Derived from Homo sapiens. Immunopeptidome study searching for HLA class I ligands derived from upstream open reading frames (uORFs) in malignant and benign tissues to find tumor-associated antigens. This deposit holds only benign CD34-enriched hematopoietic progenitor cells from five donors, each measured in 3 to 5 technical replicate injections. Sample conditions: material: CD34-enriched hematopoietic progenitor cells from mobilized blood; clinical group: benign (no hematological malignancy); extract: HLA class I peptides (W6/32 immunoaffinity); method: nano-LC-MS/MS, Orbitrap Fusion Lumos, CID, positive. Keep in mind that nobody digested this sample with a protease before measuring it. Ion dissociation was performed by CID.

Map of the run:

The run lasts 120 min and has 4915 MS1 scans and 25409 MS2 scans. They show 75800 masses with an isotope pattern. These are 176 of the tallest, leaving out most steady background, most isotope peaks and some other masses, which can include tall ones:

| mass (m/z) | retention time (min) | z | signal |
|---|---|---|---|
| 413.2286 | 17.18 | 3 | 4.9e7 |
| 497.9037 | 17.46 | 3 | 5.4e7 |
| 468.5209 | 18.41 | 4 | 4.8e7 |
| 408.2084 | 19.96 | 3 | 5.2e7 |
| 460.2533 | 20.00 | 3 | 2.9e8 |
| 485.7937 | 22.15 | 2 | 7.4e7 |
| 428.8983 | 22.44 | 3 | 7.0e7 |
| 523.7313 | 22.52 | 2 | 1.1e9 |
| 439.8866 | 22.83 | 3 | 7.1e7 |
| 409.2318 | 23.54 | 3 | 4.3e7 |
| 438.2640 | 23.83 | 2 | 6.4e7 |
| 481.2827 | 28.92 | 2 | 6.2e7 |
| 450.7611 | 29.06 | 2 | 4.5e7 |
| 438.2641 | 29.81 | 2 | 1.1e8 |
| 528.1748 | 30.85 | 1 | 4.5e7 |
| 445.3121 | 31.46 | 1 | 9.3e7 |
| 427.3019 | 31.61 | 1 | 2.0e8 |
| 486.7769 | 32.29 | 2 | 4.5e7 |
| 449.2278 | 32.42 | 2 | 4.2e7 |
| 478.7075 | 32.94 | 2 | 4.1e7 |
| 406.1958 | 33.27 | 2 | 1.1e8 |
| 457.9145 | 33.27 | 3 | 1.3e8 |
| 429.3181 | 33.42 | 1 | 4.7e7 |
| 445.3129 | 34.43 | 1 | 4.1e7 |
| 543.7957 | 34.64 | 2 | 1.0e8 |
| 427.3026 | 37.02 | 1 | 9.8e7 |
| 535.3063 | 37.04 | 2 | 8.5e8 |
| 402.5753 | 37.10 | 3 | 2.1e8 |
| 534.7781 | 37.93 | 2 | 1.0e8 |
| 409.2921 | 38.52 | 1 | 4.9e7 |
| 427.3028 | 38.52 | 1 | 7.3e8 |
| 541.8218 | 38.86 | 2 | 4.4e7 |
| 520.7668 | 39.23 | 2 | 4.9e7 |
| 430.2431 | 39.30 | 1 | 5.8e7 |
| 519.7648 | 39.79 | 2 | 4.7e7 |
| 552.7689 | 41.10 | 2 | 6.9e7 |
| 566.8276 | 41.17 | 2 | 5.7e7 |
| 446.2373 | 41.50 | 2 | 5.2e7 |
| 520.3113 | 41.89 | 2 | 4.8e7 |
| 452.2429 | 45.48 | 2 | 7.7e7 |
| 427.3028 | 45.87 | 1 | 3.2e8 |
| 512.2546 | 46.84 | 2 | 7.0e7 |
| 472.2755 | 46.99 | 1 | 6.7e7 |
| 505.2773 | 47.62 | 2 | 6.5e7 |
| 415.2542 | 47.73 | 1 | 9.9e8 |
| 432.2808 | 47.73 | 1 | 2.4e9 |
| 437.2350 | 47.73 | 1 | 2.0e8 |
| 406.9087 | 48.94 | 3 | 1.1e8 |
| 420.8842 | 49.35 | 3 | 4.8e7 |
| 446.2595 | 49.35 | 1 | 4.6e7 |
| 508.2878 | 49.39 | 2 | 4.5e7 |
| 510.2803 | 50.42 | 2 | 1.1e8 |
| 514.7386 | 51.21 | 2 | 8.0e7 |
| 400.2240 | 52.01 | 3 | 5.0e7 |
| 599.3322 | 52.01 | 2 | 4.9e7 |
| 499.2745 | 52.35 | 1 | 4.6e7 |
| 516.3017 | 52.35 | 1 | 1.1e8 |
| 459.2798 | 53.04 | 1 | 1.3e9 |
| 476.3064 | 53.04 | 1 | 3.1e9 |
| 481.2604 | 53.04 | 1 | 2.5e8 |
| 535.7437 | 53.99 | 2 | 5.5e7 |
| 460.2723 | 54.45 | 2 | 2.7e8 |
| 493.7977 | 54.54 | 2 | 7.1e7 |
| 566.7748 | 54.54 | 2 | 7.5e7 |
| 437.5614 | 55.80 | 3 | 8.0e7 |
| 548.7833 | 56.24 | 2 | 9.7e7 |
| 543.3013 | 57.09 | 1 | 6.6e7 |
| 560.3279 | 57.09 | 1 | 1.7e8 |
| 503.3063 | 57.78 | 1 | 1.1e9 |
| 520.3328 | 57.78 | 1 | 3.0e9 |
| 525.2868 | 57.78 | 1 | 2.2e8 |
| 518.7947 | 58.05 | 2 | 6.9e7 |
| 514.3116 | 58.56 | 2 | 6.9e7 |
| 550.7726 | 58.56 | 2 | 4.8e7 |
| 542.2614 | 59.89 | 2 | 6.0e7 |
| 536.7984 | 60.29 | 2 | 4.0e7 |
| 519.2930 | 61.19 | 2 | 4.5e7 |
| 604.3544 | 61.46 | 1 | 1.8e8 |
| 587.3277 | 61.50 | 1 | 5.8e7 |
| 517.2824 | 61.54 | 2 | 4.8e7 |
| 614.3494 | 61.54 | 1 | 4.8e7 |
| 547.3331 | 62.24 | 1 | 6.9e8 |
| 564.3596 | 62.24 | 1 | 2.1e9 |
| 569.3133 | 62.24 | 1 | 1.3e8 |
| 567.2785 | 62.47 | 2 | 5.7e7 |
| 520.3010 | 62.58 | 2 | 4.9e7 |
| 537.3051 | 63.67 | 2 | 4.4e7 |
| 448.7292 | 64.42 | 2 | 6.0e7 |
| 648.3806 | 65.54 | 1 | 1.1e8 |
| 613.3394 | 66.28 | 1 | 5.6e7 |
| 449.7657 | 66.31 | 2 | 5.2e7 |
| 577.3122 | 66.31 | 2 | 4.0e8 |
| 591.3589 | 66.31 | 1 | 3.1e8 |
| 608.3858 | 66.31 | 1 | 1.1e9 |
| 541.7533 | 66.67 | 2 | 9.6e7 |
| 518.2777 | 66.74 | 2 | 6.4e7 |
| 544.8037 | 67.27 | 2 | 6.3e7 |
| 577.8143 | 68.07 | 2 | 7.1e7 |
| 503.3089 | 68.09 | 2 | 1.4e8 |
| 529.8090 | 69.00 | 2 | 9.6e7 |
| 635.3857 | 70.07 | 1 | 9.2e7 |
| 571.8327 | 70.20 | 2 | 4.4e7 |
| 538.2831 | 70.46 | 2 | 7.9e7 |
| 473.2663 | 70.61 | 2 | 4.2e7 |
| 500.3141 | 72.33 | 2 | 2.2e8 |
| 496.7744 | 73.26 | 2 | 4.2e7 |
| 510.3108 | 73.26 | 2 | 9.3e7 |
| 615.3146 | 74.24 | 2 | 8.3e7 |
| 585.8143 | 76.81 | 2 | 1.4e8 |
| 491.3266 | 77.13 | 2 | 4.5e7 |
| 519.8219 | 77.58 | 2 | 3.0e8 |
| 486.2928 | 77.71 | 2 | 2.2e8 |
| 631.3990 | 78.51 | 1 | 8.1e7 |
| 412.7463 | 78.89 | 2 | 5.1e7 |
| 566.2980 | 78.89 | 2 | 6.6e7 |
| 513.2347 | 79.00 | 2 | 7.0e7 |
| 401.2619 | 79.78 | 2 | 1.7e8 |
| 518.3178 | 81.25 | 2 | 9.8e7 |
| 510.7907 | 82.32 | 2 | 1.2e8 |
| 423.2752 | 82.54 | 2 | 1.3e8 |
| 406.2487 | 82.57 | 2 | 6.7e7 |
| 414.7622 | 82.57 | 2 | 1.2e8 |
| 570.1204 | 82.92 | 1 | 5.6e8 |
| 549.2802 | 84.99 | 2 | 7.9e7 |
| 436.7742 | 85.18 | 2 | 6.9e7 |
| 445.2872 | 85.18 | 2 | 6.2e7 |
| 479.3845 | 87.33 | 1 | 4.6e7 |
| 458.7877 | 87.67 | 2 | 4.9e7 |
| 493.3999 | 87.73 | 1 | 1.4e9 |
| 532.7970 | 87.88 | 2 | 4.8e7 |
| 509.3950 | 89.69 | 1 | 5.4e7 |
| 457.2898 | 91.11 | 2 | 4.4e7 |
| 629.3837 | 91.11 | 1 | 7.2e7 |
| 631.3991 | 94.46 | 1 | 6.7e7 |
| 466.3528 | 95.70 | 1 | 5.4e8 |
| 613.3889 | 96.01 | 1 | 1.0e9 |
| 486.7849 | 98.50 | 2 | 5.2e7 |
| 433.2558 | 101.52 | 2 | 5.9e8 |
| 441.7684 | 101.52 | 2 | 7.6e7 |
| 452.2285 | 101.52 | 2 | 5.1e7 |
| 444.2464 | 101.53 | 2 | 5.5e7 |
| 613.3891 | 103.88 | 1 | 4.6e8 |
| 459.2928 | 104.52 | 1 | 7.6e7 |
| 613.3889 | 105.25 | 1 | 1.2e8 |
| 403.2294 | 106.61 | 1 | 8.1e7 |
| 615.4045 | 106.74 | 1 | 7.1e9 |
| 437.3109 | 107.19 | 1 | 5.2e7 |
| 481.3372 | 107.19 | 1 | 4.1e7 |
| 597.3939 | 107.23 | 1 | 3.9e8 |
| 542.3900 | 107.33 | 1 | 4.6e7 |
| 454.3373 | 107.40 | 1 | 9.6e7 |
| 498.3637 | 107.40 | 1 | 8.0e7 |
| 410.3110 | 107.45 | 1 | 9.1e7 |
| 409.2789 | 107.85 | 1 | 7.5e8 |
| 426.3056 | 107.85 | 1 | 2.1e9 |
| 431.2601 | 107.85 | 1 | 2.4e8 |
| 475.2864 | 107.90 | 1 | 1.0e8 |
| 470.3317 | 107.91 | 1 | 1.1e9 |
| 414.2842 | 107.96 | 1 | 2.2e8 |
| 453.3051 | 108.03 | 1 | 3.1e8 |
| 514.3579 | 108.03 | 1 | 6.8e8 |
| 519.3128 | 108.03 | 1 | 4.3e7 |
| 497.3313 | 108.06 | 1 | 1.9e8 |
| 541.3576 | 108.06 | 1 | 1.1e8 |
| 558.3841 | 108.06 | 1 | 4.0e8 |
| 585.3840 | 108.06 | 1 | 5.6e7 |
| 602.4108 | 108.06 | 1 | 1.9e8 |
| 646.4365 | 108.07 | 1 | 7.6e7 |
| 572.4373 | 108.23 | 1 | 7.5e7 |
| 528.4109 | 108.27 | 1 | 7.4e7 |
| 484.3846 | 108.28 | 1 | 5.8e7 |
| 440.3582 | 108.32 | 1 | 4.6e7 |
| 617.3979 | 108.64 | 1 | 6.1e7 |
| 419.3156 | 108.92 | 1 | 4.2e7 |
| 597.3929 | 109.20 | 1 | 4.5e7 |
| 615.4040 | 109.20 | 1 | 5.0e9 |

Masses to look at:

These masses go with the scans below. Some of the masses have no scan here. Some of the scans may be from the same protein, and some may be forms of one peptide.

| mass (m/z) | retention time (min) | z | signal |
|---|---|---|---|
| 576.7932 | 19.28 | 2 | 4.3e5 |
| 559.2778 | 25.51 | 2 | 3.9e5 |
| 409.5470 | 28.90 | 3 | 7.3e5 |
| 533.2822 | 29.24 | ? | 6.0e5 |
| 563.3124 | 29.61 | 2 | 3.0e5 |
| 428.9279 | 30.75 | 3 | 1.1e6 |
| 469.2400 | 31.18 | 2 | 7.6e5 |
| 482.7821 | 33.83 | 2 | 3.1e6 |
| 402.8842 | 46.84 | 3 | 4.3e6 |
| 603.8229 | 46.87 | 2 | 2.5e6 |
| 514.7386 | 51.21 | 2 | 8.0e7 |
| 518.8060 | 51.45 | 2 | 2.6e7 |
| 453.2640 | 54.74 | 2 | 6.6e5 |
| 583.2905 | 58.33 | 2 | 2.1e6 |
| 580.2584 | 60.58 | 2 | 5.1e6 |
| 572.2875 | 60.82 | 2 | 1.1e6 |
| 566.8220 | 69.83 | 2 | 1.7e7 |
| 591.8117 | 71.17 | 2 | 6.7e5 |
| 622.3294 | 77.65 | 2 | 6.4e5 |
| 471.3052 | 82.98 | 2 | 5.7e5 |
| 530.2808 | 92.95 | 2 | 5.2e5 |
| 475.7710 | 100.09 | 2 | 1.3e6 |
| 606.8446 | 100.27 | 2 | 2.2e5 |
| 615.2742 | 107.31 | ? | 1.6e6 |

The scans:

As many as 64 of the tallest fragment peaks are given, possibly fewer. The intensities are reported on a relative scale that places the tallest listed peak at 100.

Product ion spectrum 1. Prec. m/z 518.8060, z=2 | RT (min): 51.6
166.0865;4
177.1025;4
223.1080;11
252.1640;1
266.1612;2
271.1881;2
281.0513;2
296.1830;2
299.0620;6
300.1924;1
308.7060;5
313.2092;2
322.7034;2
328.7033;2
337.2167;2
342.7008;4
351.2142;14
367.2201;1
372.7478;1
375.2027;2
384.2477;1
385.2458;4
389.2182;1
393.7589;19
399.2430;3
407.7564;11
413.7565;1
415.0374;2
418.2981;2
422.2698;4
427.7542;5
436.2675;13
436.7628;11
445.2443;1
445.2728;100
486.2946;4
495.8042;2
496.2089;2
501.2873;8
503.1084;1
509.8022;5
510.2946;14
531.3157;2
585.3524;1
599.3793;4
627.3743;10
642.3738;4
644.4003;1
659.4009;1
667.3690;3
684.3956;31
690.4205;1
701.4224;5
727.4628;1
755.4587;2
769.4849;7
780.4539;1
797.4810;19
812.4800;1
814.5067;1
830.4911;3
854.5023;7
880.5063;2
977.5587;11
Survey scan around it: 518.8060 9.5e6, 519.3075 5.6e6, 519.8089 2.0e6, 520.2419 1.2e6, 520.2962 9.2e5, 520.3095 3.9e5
Leading candidate: RRAFIGIGF
Probability correct: 99%
Other candidates: none
Protein: Adaptin ear-binding coat-associated protein 2 (NECAP2, Q9NVZ3)
Explained peaks:
- y1+, 166.09
- y2+, 223.11
- b4++, 266.16
- b2-NH3+, 296.18
- b2+, 313.21
- b5++, 322.70
- b6-NH3++, 342.70
- b6++, 351.21
- b3-NH3+, 367.22
- y4-H2O+, 375.20
- b3+, 384.25
- internal AFIG, 389.22
- b7-NH3++, 399.24
- b7++, 407.76
- b8-NH3++, 427.75
- b8++, 436.27
- parent-H2O++, 509.80
- parent-NH3++, 510.29
- b4+, 531.32
- b5-NH3+, 627.37
- b5+, 644.40
- b6-NH3+, 684.40
- b6+, 701.42
- b7-NH3+, 797.48
- b7+, 814.51
- b8-NH3+, 854.50
- y8+, 880.51

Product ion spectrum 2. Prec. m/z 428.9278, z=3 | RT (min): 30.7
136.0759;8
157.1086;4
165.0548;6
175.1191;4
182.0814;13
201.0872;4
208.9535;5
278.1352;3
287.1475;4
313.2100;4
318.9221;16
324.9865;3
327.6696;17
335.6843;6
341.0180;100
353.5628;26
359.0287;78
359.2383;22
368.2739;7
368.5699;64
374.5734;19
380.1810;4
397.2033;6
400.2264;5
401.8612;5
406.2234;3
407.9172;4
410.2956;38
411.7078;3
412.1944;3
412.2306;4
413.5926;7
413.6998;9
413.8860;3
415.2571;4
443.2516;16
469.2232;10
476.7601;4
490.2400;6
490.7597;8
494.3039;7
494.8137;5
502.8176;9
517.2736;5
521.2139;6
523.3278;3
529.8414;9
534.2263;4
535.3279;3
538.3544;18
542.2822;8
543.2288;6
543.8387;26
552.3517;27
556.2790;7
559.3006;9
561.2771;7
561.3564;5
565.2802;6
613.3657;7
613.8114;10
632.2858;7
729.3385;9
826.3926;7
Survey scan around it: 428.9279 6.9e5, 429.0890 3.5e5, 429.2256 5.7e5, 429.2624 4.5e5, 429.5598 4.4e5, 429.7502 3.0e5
Leading candidate: RRFRKFLVY
Probability correct: 90%
Other candidates: none
Protein: Rab GDP dissociation inhibitor beta (GDI2, P50395)
Explained peaks:
- imm. Y, 136.08
- b2++, 157.11
- y1+, 182.08
- b2+, 313.21
- b3-NH3+, 443.25
- b7-NH3++, 494.30
- b7++, 502.82
- b8-NH3++, 543.84
- b8++, 552.35
Probably co-isolated: RRFPPYYMR (3+), giving y1+ 175.12, y3+ 469.22, y4+ 632.29, y5+ 729.34, y6+ 826.39

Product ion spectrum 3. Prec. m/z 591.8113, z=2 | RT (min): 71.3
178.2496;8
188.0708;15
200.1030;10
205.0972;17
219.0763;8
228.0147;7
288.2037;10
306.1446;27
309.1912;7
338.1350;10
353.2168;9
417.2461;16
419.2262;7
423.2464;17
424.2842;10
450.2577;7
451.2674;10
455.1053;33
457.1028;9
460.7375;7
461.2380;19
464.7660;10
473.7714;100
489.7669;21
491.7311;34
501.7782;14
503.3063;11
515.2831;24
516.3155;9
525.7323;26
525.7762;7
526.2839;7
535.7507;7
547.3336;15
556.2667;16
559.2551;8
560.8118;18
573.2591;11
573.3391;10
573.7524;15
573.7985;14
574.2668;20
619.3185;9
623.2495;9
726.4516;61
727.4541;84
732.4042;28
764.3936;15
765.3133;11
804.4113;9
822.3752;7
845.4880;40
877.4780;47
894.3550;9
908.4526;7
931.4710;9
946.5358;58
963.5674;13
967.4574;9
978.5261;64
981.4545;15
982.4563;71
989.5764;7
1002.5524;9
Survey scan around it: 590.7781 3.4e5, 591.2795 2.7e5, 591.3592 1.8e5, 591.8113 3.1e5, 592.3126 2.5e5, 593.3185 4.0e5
Leading candidate: unknown

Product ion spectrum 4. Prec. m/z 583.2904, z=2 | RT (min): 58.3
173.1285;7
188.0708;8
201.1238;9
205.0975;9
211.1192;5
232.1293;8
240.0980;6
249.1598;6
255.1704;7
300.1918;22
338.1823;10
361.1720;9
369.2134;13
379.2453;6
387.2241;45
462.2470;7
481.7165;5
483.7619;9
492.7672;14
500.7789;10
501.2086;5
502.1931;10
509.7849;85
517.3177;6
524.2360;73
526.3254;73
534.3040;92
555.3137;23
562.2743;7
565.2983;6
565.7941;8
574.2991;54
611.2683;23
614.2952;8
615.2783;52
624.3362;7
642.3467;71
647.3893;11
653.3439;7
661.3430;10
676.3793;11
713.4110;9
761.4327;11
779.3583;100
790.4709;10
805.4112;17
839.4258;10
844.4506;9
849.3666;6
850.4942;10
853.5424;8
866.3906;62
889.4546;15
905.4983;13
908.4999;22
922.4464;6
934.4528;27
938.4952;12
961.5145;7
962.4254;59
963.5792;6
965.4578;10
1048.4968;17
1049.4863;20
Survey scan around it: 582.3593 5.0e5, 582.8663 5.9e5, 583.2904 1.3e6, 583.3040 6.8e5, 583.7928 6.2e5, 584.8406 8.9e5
Leading candidate: SLVSPASYENV
Probability correct: 99%
Other candidates: none
Protein: Ras-related C3 botulinum toxin substrate 2 (RAC2, P15153)
Explained peaks:
- a2+, 173.13
- b2+, 201.12
- y2+, 232.13
- b3+, 300.19
- y3+, 361.17
- b4-H2O+, 369.21
- b4+, 387.22
- y4+, 524.24
- b6+, 555.31
- y5+, 611.27
- b7-H2O+, 624.34
- b7+, 642.35
- y7+, 779.36
- b8+, 805.41
- y8-NH3+, 849.37
- y8+, 866.39
- b9+, 934.45
- y9+, 965.46
- b10+, 1048.50

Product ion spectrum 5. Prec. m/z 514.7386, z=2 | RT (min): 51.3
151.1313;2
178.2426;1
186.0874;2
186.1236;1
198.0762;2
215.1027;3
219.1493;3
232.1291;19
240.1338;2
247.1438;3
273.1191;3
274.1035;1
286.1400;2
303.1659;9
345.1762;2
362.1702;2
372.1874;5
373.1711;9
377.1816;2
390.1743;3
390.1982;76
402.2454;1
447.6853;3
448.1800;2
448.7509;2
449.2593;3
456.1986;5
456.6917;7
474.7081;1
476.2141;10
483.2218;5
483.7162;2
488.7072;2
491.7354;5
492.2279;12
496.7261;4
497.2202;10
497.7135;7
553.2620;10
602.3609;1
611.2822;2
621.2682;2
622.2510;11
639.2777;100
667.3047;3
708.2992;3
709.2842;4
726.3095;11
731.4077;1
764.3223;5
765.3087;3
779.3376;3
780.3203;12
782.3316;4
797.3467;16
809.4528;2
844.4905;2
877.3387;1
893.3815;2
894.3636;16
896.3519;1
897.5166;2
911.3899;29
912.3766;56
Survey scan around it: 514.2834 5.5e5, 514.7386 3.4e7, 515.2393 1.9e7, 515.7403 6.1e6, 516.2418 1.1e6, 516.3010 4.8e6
Leading candidate: VFDNYSANV
Probability correct: 99%
Other candidates: none
Protein: Ras-related C3 botulinum toxin substrate 2 (RAC2, P15153) (or a close relative)
Explained peaks:
- internal AN, 186.09
- y2-NH3+, 215.10
- a2+, 219.15
- y2+, 232.13
- b2+, 247.14
- internal SAN, 273.12
- y3-NH3+, 286.14
- y3+, 303.17
- b3+, 362.17
- y4-H2O+, 372.19
- y4-NH3+, 373.17
- y4+, 390.20
- b4+, 476.21
- y5+, 553.26
- a5+, 611.28
- b5-H2O+, 621.27
- b5-NH3+, 622.25
- b5+, 639.28
- y6+, 667.30
- b6-H2O+, 708.30
- b6-NH3+, 709.28
- b6+, 726.31
- y7-H2O+, 764.32
- y7-NH3+, 765.31
- b7-H2O+, 779.34
- b7-NH3+, 780.32
- y7+, 782.33
- b7+, 797.35
- b8-H2O+, 893.38
- b8-NH3+, 894.36
- b8+, 911.39
- y8-NH3+, 912.38

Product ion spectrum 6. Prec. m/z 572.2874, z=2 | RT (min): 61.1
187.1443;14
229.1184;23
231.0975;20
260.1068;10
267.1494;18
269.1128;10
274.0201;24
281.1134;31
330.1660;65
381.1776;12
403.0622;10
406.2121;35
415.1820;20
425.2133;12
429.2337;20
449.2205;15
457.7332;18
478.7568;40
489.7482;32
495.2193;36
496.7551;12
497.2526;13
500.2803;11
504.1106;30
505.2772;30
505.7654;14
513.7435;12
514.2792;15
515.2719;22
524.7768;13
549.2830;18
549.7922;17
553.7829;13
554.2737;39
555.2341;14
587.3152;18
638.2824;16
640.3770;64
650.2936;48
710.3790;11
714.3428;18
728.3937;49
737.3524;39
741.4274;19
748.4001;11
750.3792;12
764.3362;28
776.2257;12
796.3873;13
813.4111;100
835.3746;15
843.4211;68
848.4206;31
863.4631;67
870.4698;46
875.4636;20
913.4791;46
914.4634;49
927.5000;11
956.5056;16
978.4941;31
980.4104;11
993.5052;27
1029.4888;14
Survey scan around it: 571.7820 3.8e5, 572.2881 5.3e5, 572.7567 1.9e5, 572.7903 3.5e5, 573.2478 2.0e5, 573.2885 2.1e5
Leading candidate: TEVTRYLDF
Probability correct: 99%
Other candidates: none
Protein: Rab GDP dissociation inhibitor beta (GDI2, P50395) (or a close relative)
Explained peaks:
- b2+, 231.10
- y2+, 281.11
- b3+, 330.17
- b8++, 489.75
- b5+, 587.32
- b6+, 750.38
- b7+, 863.46
- y7+, 913.48
- b8+, 978.49
Probably co-isolated: FFDEVVKQM (2+), giving y3+ 406.21, y4+ 505.28, b5+ 638.28, b6+ 737.35, y7+ 848.42, b8+ 993.51

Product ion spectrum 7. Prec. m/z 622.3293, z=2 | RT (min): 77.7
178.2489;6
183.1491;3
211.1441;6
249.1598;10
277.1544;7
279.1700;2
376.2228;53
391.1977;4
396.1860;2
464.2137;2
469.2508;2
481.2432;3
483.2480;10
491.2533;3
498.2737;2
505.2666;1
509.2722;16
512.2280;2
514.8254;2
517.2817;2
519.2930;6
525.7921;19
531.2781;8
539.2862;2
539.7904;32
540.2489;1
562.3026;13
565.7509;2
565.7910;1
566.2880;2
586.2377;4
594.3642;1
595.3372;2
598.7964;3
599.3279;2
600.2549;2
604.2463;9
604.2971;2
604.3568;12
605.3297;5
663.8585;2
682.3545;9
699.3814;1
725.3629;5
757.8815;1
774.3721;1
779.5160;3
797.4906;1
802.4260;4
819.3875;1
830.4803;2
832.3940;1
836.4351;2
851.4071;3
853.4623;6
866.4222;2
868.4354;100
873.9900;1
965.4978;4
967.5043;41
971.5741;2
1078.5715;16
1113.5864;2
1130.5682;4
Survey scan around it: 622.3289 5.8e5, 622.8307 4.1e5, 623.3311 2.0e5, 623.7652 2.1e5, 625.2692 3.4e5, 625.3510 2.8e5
Leading candidate: IYNKYWPLF
Probability correct: 99%
Other candidates: none
Protein: Leptin receptor overlapping transcript-like 1 (LEPROTL1, O95214)
Explained peaks:
- internal PL-CO, 183.15
- internal PL, 211.14
- a2+, 249.16
- b2+, 277.15
- y2+, 279.17
- y3+, 376.22
- b3+, 391.20
- b7++, 483.25
- b4+, 519.29
- b8-NH3++, 531.28
- b8++, 539.79
- y4+, 562.30
- y8++, 565.79
- y8++ M+1, 566.29
- b5+, 682.35
- y5+, 725.36
- y6-NH3+, 836.44
- b6-NH3+, 851.41
- y6+, 853.46
- b6+, 868.44
- y7+, 967.50
- b8+, 1078.57
- y8+, 1130.57

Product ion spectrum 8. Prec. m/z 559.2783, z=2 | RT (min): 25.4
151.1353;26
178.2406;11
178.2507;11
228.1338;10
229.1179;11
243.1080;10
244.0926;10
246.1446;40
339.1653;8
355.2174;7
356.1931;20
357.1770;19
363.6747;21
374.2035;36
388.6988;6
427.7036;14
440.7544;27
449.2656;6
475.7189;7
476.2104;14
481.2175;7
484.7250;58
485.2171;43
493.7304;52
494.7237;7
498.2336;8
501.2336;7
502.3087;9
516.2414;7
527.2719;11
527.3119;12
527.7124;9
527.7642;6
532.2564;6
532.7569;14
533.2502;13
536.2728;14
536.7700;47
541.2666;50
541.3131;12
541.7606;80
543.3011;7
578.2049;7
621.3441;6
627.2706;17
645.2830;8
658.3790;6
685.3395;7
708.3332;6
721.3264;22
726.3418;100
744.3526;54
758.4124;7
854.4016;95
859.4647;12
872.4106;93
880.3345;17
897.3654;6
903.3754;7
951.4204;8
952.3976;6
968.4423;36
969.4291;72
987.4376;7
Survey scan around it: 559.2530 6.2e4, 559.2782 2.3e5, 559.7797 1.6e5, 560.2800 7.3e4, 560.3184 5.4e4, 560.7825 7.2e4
Leading candidate: EETREVQNL
Probability correct: 99%
Other candidates: none
Protein: Splicing factor C9orf78 (C9orf78, Q9NZ63)
Explained peaks:
- y2-H2O+, 228.13
- y2-NH3+, 229.12
- internal QN, 243.11
- y2+, 246.14
- y3-H2O+, 356.19
- y3-NH3+, 357.18
- b6-H2O++, 363.67
- y3+, 374.20
- b7-H2O++, 427.70
- b8-H2O++, 484.73
- b8-NH3++, 485.22
- b8++, 493.73
- b4-H2O+, 498.23
- b4+, 516.24
- b5-H2O+, 627.27
- b5+, 645.28
- b6-H2O+, 726.34
- b6+, 744.35
- y6+, 758.41
- b7-H2O+, 854.40
- y7+, 859.46
- b7+, 872.41
- b8-H2O+, 968.44
- b8-NH3+, 969.43

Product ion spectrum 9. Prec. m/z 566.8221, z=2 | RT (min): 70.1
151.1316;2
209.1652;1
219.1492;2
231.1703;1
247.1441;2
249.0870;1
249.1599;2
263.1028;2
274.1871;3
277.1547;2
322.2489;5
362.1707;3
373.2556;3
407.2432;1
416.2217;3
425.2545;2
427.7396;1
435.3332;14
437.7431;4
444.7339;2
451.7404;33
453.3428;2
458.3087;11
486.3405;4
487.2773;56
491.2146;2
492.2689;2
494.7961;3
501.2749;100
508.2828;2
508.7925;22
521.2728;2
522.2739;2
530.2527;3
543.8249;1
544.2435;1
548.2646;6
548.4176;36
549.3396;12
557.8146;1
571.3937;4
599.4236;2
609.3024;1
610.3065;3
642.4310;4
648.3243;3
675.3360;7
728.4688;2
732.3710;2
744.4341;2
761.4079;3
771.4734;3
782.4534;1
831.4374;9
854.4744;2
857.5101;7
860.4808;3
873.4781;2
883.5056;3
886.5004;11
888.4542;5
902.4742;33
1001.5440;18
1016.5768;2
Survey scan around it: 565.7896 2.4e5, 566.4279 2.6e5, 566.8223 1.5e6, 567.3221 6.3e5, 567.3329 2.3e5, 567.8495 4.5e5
Leading candidate: VFDEAIRAVL
Probability correct: 99%
Other candidates: none
Protein: Ras-related C3 botulinum toxin substrate 2 (RAC2, P15153) (or a close relative)
Explained peaks:
- a2+, 219.15
- y2+, 231.17
- b2+, 247.14
- internal FD, 263.10
- b3+, 362.17
- b7++, 416.22
- b8++, 451.74
- y4+, 458.31
- b4+, 491.21
- b9-H2O++, 492.27
- b9++, 501.27
- y9-H2O++, 508.28
- b5-H2O+, 544.24
- parent-H2O++, 557.81
- y5+, 571.39
- y6+, 642.43
- b6+, 675.34
- y7+, 771.47
- b7+, 831.44
- y8+, 886.50
- b8+, 902.47
- b9+, 1001.54

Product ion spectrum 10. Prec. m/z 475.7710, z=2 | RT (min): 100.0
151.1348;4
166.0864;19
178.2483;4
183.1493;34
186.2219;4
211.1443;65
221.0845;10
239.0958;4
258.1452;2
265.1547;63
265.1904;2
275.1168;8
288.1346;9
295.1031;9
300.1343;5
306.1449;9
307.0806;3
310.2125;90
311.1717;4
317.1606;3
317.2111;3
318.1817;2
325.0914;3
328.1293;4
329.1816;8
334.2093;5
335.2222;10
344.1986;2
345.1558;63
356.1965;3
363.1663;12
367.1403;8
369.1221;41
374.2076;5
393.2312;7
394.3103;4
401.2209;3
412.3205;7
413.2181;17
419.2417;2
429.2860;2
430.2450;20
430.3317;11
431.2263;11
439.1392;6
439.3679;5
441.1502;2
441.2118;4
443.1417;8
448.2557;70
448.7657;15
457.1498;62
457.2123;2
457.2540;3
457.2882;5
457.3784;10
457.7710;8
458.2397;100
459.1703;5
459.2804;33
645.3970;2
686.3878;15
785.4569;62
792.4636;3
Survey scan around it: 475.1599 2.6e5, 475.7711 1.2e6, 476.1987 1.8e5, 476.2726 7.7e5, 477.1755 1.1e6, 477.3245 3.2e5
Leading candidate: SAFGLPIVF
Probability correct: 99%
Other candidates: none
Protein: Leptin receptor overlapping transcript-like 1 (LEPROTL1, O95214)
Explained peaks:
- y1+, 166.09
- y2+, 265.15
- b3-H2O+, 288.13
- b3+, 306.14
- internal PIV, 310.21
- internal FGL, 318.18
- b4-H2O+, 345.16
- b4+, 363.17
- b5-H2O+, 458.24
- y6+, 645.40
- b7+, 686.39
- b8+, 785.46
- y7+, 792.46

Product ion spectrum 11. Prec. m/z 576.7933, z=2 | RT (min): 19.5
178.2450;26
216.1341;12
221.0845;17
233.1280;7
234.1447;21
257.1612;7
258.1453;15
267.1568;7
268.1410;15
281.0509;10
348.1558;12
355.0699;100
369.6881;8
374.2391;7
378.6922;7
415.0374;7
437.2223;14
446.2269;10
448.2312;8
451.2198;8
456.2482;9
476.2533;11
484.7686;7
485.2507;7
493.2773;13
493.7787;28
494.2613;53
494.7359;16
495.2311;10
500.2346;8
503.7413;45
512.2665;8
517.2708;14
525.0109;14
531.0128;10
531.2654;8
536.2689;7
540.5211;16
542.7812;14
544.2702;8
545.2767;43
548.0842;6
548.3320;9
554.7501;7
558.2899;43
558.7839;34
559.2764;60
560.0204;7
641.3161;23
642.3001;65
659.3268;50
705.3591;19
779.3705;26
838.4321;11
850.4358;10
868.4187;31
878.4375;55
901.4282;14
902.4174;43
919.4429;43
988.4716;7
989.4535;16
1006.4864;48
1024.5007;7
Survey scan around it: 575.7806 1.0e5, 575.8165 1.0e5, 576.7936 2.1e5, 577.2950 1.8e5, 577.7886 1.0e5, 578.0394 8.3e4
Leading candidate: QRYPNPYSK
Probability correct: 99%
Other candidates: none
Protein: PRELI domain-containing protein 1, mitochondrial (PRELID1, Q9Y255)
Explained peaks:
- y2-H2O+, 216.13
- y2+, 234.14
- b2-H2O+, 267.16
- b2-NH3+, 268.14
- internal PYS, 348.16
- b6-H2O++, 369.69
- b6++, 378.69
- b3+, 448.23
- b7-H2O++, 451.22
- y4-H2O+, 476.25
- y4+, 494.26
- b8-H2O++, 494.74
- b8-NH3++, 495.23
- b8++, 503.74
- internal RYPN, 531.27
- b4+, 545.28
- b5-H2O+, 641.32
- b5-NH3+, 642.30
- b5+, 659.33
- y6+, 705.36
- y7+, 868.42
- b7-H2O+, 901.43
- b7-NH3+, 902.42
- b7+, 919.44
- b8-H2O+, 988.47
- b8-NH3+, 989.45
- b8+, 1006.49

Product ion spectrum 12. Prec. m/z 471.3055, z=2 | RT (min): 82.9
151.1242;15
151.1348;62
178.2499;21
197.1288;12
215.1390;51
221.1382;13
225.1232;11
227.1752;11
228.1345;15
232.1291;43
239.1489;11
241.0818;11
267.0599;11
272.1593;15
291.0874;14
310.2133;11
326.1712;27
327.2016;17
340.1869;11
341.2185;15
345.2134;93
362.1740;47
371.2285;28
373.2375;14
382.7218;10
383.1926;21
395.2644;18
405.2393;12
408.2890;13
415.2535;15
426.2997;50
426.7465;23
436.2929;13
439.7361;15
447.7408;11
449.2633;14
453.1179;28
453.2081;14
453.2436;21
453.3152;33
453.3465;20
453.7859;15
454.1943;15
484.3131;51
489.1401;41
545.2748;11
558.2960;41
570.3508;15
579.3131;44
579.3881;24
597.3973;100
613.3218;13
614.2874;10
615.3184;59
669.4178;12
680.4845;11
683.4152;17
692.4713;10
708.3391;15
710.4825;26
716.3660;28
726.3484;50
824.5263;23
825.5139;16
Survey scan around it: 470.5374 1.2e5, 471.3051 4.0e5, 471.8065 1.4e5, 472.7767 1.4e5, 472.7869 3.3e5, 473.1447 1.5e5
Leading candidate: LTGVLILVN
Probability correct: 65%
Other candidates: KIIELLNV, 15%; ILASVILNV, 5%
Explained peaks for the leading candidate:
- b2-H2O+, 197.13
- b2+, 215.14
- y2+, 232.13
- b3+, 272.16
- y3-H2O+, 327.20
- y3+, 345.21
- b4+, 371.23
- b5+, 484.31
- b6-H2O+, 579.39
- b6+, 597.40
- b7-H2O+, 692.47
- b7+, 710.48

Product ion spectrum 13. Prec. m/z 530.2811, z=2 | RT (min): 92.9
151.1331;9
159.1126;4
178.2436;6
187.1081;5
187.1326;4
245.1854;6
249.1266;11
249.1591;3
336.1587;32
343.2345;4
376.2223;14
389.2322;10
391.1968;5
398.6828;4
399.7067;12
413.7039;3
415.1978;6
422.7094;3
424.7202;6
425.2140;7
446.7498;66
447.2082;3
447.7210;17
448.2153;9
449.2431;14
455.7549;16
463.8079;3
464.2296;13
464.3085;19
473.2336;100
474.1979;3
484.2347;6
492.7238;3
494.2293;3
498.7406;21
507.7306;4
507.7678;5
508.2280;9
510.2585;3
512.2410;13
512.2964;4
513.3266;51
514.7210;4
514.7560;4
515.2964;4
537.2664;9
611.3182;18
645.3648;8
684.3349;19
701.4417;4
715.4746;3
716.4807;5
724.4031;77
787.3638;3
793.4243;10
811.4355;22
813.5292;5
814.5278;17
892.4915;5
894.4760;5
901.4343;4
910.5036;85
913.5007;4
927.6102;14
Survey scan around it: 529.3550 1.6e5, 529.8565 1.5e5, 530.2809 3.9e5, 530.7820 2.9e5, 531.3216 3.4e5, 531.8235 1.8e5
Leading candidate: IWDPVLSVM
Probability correct: 99%
Other candidates: none
Protein: Stomatin-like protein 1 (STOML1, Q9UBI4)
Explained peaks:
- y2+, 249.13
- y3+, 336.16
- b3+, 415.20
- y4+, 449.24
- b5+, 611.32
- y6+, 645.36
- b6+, 724.40
- b7-H2O+, 793.42
- b7+, 811.44
- b8-H2O+, 892.49
- b8+, 910.50

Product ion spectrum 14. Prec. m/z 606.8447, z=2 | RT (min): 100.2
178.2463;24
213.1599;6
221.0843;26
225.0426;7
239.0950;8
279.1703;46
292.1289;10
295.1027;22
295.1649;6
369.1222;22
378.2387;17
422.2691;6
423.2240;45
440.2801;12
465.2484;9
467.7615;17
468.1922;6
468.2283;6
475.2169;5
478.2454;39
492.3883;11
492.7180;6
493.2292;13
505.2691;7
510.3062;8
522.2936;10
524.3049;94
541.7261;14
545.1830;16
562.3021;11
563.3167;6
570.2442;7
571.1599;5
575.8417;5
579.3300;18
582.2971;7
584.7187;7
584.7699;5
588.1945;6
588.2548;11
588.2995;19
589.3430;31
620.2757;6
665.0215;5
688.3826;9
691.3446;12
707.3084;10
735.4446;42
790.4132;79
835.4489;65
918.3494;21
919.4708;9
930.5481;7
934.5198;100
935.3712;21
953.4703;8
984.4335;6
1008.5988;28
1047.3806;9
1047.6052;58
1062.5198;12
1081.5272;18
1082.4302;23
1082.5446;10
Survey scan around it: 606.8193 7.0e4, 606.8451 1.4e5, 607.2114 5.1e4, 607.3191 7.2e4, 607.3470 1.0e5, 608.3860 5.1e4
Leading candidate: KYWPLFVLF
Probability correct: 99%
Other candidates: none
Protein: Leptin receptor overlapping transcript-like 1 (LEPROTL1, O95214)
Explained peaks:
- internal VL, 213.16
- y2+, 279.17
- y3+, 378.24
- b7++, 467.76
- b3+, 478.25
- b8++, 524.30
- b5+, 688.38
- y6+, 735.44
- b6+, 835.45
- b7+, 934.52
- b8+, 1047.61
Probably co-isolated: LLWDYVYQL (2+), giving y3+ 423.22, y4+ 522.29, b5+ 691.34, b6+ 790.41

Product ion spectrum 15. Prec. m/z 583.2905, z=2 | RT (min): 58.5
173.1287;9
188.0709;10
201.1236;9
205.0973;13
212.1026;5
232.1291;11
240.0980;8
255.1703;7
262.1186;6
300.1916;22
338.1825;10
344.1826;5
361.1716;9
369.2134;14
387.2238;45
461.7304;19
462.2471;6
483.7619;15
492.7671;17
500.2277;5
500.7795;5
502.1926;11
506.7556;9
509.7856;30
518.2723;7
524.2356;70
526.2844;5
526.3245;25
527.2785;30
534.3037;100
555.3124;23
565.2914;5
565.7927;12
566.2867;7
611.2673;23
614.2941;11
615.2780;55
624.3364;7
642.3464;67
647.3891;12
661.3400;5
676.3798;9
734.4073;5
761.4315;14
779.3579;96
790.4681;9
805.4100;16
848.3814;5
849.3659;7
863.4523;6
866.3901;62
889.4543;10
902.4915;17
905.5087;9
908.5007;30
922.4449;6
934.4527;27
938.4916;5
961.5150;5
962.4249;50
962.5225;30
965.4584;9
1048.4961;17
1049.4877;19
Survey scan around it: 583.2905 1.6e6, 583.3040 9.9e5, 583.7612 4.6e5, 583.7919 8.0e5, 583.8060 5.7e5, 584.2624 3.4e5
The same precursor as scan 4 and at about the same time. Shared peaks include scan 4's b10+, y2+, y3+, y4+, y5+, y7+, y8+ and y9+.
Leading candidate: SLVSPASYENV
Probability correct: 99%
Other candidates: none
Protein: Ras-related C3 botulinum toxin substrate 2 (RAC2, P15153)
Explained peaks:
- a2+, 173.13
- b2+, 201.12
- y2+, 232.13
- b3+, 300.19
- y3+, 361.17
- b4-H2O+, 369.21
- b4+, 387.22
- y4+, 524.24
- b6+, 555.31
- y5+, 611.27
- b7-H2O+, 624.34
- b7+, 642.35
- y7+, 779.36
- b8+, 805.41
- y8-H2O+, 848.38
- y8-NH3+, 849.37
- y8+, 866.39
- b9+, 934.45
- y9+, 965.46
- b10+, 1048.50

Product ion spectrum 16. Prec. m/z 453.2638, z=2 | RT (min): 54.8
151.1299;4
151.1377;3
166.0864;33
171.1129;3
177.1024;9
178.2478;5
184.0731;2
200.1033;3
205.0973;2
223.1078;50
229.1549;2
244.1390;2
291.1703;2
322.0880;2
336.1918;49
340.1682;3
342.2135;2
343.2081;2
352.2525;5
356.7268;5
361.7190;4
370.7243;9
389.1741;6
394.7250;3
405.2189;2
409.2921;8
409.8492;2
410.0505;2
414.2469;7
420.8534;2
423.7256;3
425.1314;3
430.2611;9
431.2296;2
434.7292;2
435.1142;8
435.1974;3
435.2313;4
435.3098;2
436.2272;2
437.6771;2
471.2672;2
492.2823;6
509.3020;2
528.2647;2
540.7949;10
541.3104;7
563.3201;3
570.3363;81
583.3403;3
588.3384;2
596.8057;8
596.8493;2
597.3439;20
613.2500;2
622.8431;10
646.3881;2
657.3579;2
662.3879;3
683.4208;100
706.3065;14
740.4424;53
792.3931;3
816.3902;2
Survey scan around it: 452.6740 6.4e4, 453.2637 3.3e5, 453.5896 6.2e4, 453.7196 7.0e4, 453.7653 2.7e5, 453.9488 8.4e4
Leading candidate: SRVAGVLGF
Probability correct: 99%
Other candidates: none
Protein: N-terminal kinase-like protein (SCYL1, Q96KG9)
Explained peaks:
- y1+, 166.09
- internal VA, 171.11
- y2-H2O+, 205.10
- y2+, 223.11
- b2+, 244.14
- y3+, 336.19
- b7++, 342.21
- b3+, 343.21
- b8-H2O++, 361.72
- b8++, 370.72
- b4+, 414.25
- b5+, 471.27
- y5+, 492.28
- y6+, 563.32
- b6+, 570.34
- y7+, 662.39
- b7+, 683.42
- b8+, 740.44

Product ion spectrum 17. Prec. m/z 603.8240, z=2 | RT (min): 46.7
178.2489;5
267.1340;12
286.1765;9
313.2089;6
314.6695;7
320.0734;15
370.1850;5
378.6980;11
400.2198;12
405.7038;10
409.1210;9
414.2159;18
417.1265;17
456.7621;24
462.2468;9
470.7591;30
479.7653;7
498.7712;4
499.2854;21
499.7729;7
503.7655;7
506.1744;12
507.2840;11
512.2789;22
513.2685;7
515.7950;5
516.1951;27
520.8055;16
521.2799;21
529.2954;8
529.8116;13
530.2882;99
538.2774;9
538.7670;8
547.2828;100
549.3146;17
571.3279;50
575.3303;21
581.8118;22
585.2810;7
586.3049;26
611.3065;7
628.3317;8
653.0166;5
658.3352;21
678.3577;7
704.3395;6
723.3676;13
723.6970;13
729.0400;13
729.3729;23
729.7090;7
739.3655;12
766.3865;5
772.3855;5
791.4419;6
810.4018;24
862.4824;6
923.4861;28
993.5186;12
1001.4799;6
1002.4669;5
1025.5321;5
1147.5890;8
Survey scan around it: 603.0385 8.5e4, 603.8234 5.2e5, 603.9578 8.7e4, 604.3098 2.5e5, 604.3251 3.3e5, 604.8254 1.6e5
Leading candidate: GRMALEFNRL
Probability correct: 90%
Other candidates: none
Protein: TNFAIP3-interacting protein 1 (TNIP1, Q15025)
Explained peaks:
- b5+, 529.30
- b9++, 538.28
- y4+, 549.31
- b6+, 658.34
- y5+, 678.36
- y6+, 791.44
- y7+, 862.48
- y8+, 993.52

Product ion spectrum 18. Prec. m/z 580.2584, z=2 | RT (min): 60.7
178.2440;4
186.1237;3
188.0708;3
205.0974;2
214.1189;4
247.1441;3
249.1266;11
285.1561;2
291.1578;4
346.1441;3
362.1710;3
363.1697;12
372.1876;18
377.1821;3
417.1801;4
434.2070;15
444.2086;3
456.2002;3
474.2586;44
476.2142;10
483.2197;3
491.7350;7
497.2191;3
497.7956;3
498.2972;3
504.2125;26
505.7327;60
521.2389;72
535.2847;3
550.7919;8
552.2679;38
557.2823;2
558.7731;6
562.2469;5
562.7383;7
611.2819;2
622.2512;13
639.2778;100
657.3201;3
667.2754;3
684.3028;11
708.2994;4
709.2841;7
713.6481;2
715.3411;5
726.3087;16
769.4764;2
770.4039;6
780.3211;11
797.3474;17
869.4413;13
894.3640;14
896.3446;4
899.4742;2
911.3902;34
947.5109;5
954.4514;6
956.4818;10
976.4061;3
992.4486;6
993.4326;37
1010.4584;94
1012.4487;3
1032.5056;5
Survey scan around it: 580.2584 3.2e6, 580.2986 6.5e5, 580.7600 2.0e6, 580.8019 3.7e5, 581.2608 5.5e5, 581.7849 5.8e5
Against scan 5, this peptide measures about 131.04 Da heavier. Recurring here: that scan's b2+, b3+, b4+, b5+, b6+, b7+ and b8+. Moved by the same mass: scan 5's y2+ to 363.17 (y3+ here), y3+ to 434.21 (y4+ here), y4+ to 521.24 (y5+ here), y5+ to 684.30 (y6+ here).
Leading candidate: VFDNYSANVM
Probability correct: 99%
Other candidates: none
Protein: Ras-related C3 botulinum toxin substrate 2 (RAC2, P15153) (or a close relative)
Explained peaks:
- internal NV-CO, 186.12
- internal NV, 214.12
- b2+, 247.14
- y2+, 249.13
- internal ANV, 285.16
- y3-NH3+, 346.14
- b3+, 362.17
- y3+, 363.17
- internal SANV, 372.19
- y4-NH3+, 417.18
- y4+, 434.21
- b4+, 476.21
- y5-NH3+, 504.21
- y5+, 521.24
- a5+, 611.28
- b5-NH3+, 622.25
- b5+, 639.28
- y6-NH3+, 667.28
- y6+, 684.30
- b6-H2O+, 708.30
- b6-NH3+, 709.28
- b6+, 726.31
- b7-NH3+, 780.32
- b7+, 797.35
- b8-NH3+, 894.36
- y8-NH3+, 896.34
- b8+, 911.39
- b9-H2O+, 992.45
- b9-NH3+, 993.43
- b9+, 1010.46

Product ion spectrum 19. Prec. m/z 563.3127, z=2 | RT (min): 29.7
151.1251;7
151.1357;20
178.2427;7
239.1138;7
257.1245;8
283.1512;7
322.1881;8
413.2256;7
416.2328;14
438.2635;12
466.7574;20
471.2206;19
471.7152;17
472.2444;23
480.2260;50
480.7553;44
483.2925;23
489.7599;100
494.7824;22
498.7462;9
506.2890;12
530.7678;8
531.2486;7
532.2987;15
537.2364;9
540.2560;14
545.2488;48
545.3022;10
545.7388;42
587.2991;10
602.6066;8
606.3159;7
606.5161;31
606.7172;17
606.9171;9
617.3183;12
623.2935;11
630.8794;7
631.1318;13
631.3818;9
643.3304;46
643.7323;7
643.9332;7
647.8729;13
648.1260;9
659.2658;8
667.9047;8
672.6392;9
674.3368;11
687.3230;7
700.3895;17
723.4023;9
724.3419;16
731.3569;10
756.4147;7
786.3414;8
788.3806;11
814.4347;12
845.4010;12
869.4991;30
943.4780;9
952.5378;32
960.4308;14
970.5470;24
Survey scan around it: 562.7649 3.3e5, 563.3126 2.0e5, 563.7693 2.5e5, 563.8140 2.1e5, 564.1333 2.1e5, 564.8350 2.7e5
Leading candidate: GRWKDILTH
Probability correct: 98%
Other candidates: none
Protein: Chromodomain-helicase-DNA-binding protein 6 (CHD6, Q8TD26)
Explained peaks:
- y2-H2O+, 239.11
- y2+, 257.12
- y4+, 483.29
- b5+, 643.33
- b6+, 756.41
- b7+, 869.50
- b8-H2O+, 952.54
- b8+, 970.55

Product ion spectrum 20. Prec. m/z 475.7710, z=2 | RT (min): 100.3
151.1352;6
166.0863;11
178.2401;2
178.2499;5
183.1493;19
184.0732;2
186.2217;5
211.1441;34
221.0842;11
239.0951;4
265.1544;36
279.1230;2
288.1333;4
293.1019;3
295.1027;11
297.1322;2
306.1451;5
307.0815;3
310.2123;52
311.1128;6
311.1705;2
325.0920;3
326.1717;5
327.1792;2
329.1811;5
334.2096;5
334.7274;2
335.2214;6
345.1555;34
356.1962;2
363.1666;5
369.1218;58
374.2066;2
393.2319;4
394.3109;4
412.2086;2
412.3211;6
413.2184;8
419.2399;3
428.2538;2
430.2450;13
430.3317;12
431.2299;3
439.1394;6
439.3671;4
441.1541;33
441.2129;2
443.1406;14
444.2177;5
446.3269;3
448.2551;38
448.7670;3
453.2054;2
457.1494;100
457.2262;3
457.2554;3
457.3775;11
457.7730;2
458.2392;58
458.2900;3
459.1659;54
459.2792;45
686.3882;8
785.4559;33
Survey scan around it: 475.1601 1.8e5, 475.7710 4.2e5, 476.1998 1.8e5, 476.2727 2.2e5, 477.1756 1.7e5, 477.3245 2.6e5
Same precursor as scan 10 and at about the same time. Shared peaks include that scan's b3+, b4+, b7+, b8+, y1+ and y2+.
Leading candidate: SAFGLPIVF
Probability correct: 99%
Other candidates: none
Protein: Leptin receptor overlapping transcript-like 1 (LEPROTL1, O95214)
Explained peaks:
- y1+, 166.09
- y2+, 265.15
- b3-H2O+, 288.13
- b3+, 306.15
- internal PIV, 310.21
- b4-H2O+, 345.16
- b4+, 363.17
- b5-H2O+, 458.24
- b7+, 686.39
- b8+, 785.46

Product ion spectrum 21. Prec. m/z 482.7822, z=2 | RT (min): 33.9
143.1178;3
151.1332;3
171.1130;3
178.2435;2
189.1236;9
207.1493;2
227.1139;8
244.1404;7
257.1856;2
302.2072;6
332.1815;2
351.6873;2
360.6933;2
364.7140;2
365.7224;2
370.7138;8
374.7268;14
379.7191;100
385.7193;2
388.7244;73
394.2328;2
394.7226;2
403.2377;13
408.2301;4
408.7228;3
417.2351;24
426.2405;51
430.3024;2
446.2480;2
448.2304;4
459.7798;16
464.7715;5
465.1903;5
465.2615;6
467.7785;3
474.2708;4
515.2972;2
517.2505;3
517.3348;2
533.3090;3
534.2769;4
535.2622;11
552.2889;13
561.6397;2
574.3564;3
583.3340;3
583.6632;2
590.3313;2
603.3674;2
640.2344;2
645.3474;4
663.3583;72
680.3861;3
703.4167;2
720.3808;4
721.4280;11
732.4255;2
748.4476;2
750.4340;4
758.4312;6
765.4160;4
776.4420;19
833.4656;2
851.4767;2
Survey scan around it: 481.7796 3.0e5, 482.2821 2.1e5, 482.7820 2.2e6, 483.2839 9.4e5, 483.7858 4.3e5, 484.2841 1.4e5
Leading candidate: SRFGSKLGL
Probability correct: 99%
Other candidates: none
Protein: Aromatase (CYP19A1, P11511)
Explained peaks:
- y2-H2O+, 171.11
- y2+, 189.12
- b2-NH3+, 227.11
- b2+, 244.14
- y3+, 302.21
- b6++, 332.18
- b7-H2O++, 379.72
- b7++, 388.72
- b8-H2O++, 408.23
- b8-NH3++, 408.72
- b8++, 417.24
- y4+, 430.30
- b4+, 448.23
- parent-NH3++, 474.27
- b5-H2O+, 517.25
- y5+, 517.33
- b5+, 535.26
- y6+, 574.36
- b6-H2O+, 645.35
- b6+, 663.36
- y7-H2O+, 703.42
- y7+, 721.43
- a7+, 748.45
- b7-H2O+, 758.43
- b7+, 776.44
- b8+, 833.47

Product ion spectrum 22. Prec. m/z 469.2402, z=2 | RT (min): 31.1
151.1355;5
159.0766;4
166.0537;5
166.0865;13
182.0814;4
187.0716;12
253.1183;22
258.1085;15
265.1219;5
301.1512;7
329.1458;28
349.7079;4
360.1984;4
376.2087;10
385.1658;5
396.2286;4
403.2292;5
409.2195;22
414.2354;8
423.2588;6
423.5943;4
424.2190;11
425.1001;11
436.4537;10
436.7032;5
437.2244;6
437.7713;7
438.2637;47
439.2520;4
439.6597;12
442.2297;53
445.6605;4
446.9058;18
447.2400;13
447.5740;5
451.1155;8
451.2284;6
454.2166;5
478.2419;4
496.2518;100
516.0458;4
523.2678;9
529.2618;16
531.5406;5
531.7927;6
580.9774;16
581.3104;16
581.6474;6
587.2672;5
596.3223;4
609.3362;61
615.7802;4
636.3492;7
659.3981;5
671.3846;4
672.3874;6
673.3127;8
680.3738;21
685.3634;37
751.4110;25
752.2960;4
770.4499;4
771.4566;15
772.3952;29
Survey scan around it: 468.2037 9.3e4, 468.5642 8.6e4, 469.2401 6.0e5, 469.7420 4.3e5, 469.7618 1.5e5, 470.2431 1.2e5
Leading candidate: GEAAISRSF
Probability correct: 99%
Other candidates: none
Protein: PDZ and LIM domain protein 2 (PDLIM2, Q96JY6)
Explained peaks:
- a2+, 159.08
- y1+, 166.09
- b2+, 187.07
- y2+, 253.12
- b3+, 258.11
- a4+, 301.15
- b4+, 329.15
- y7++, 376.21
- y3+, 409.22
- a5+, 414.24
- b5-H2O+, 424.22
- b5+, 442.23
- y4-H2O+, 478.24
- y4+, 496.25
- b6+, 529.26
- y5+, 609.34
- y6+, 680.37
- b7+, 685.36
- y7+, 751.41
- b8+, 772.40

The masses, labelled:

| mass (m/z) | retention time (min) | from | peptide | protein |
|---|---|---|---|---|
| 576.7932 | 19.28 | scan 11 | QRYPNPYSK | PRELID1 |
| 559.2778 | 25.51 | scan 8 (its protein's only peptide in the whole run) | EETREVQNL | C9orf78 (rests on one peptide) |
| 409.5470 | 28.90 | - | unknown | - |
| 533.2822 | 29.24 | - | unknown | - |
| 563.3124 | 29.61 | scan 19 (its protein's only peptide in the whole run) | GRWKDILTH | CHD6 (rests on one peptide) |
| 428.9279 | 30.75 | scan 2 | RRFRKFLVY | GDI2 |
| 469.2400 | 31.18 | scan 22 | GEAAISRSF | PDLIM2 |
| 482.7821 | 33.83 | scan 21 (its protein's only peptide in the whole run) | SRFGSKLGL | CYP19A1 (rests on one peptide) |
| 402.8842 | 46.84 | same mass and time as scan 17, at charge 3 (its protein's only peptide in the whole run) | GRMALEFNRL | TNIP1 (rests on one peptide) |
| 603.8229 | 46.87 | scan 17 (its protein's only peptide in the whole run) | GRMALEFNRL | TNIP1 (rests on one peptide) |
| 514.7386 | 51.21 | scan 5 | VFDNYSANV | RAC2 (or a close relative) |
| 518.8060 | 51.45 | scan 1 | RRAFIGIGF | NECAP2 |
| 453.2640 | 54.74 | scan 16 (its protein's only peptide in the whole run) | SRVAGVLGF | SCYL1 (rests on one peptide) |
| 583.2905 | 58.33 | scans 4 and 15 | SLVSPASYENV | RAC2 |
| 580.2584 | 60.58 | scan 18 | VFDNYSANVM | RAC2 (or a close relative) |
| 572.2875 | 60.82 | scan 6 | TEVTRYLDF | GDI2 (or a close relative) |
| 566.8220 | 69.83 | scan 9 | VFDEAIRAVL | RAC2 (or a close relative) |
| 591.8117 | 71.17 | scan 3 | unknown | - |
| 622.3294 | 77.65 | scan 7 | IYNKYWPLF | LEPROTL1 |
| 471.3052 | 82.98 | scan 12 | LTGVLILVN (uncertain) | - |
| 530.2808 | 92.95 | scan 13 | IWDPVLSVM | STOML1 |
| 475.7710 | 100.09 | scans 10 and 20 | SAFGLPIVF | LEPROTL1 |
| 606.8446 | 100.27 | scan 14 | KYWPLFVLF | LEPROTL1 |
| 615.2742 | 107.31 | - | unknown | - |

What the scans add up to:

- Scans 2 and 6: 2 peptides of Rab GDP dissociation inhibitor beta (GDI2, P50395). These scans cover residues 94-102 and 138-146 of its 445 residues. 1 of the peptides could also come from a close relative.
- Scans 4, 5, 9, 15 and 18: 4 peptides of Ras-related C3 botulinum toxin substrate 2 (RAC2, P15153). These scans cover residues 36-45, 83-93 and 168-177 of its 192 residues. 3 of the peptides could also come from a close relative.
- Scans 7, 10, 14 and 20: 3 peptides of Leptin receptor overlapping transcript-like 1 (LEPROTL1, O95214). These scans cover residues 29-40 and 80-88 of its 131 residues.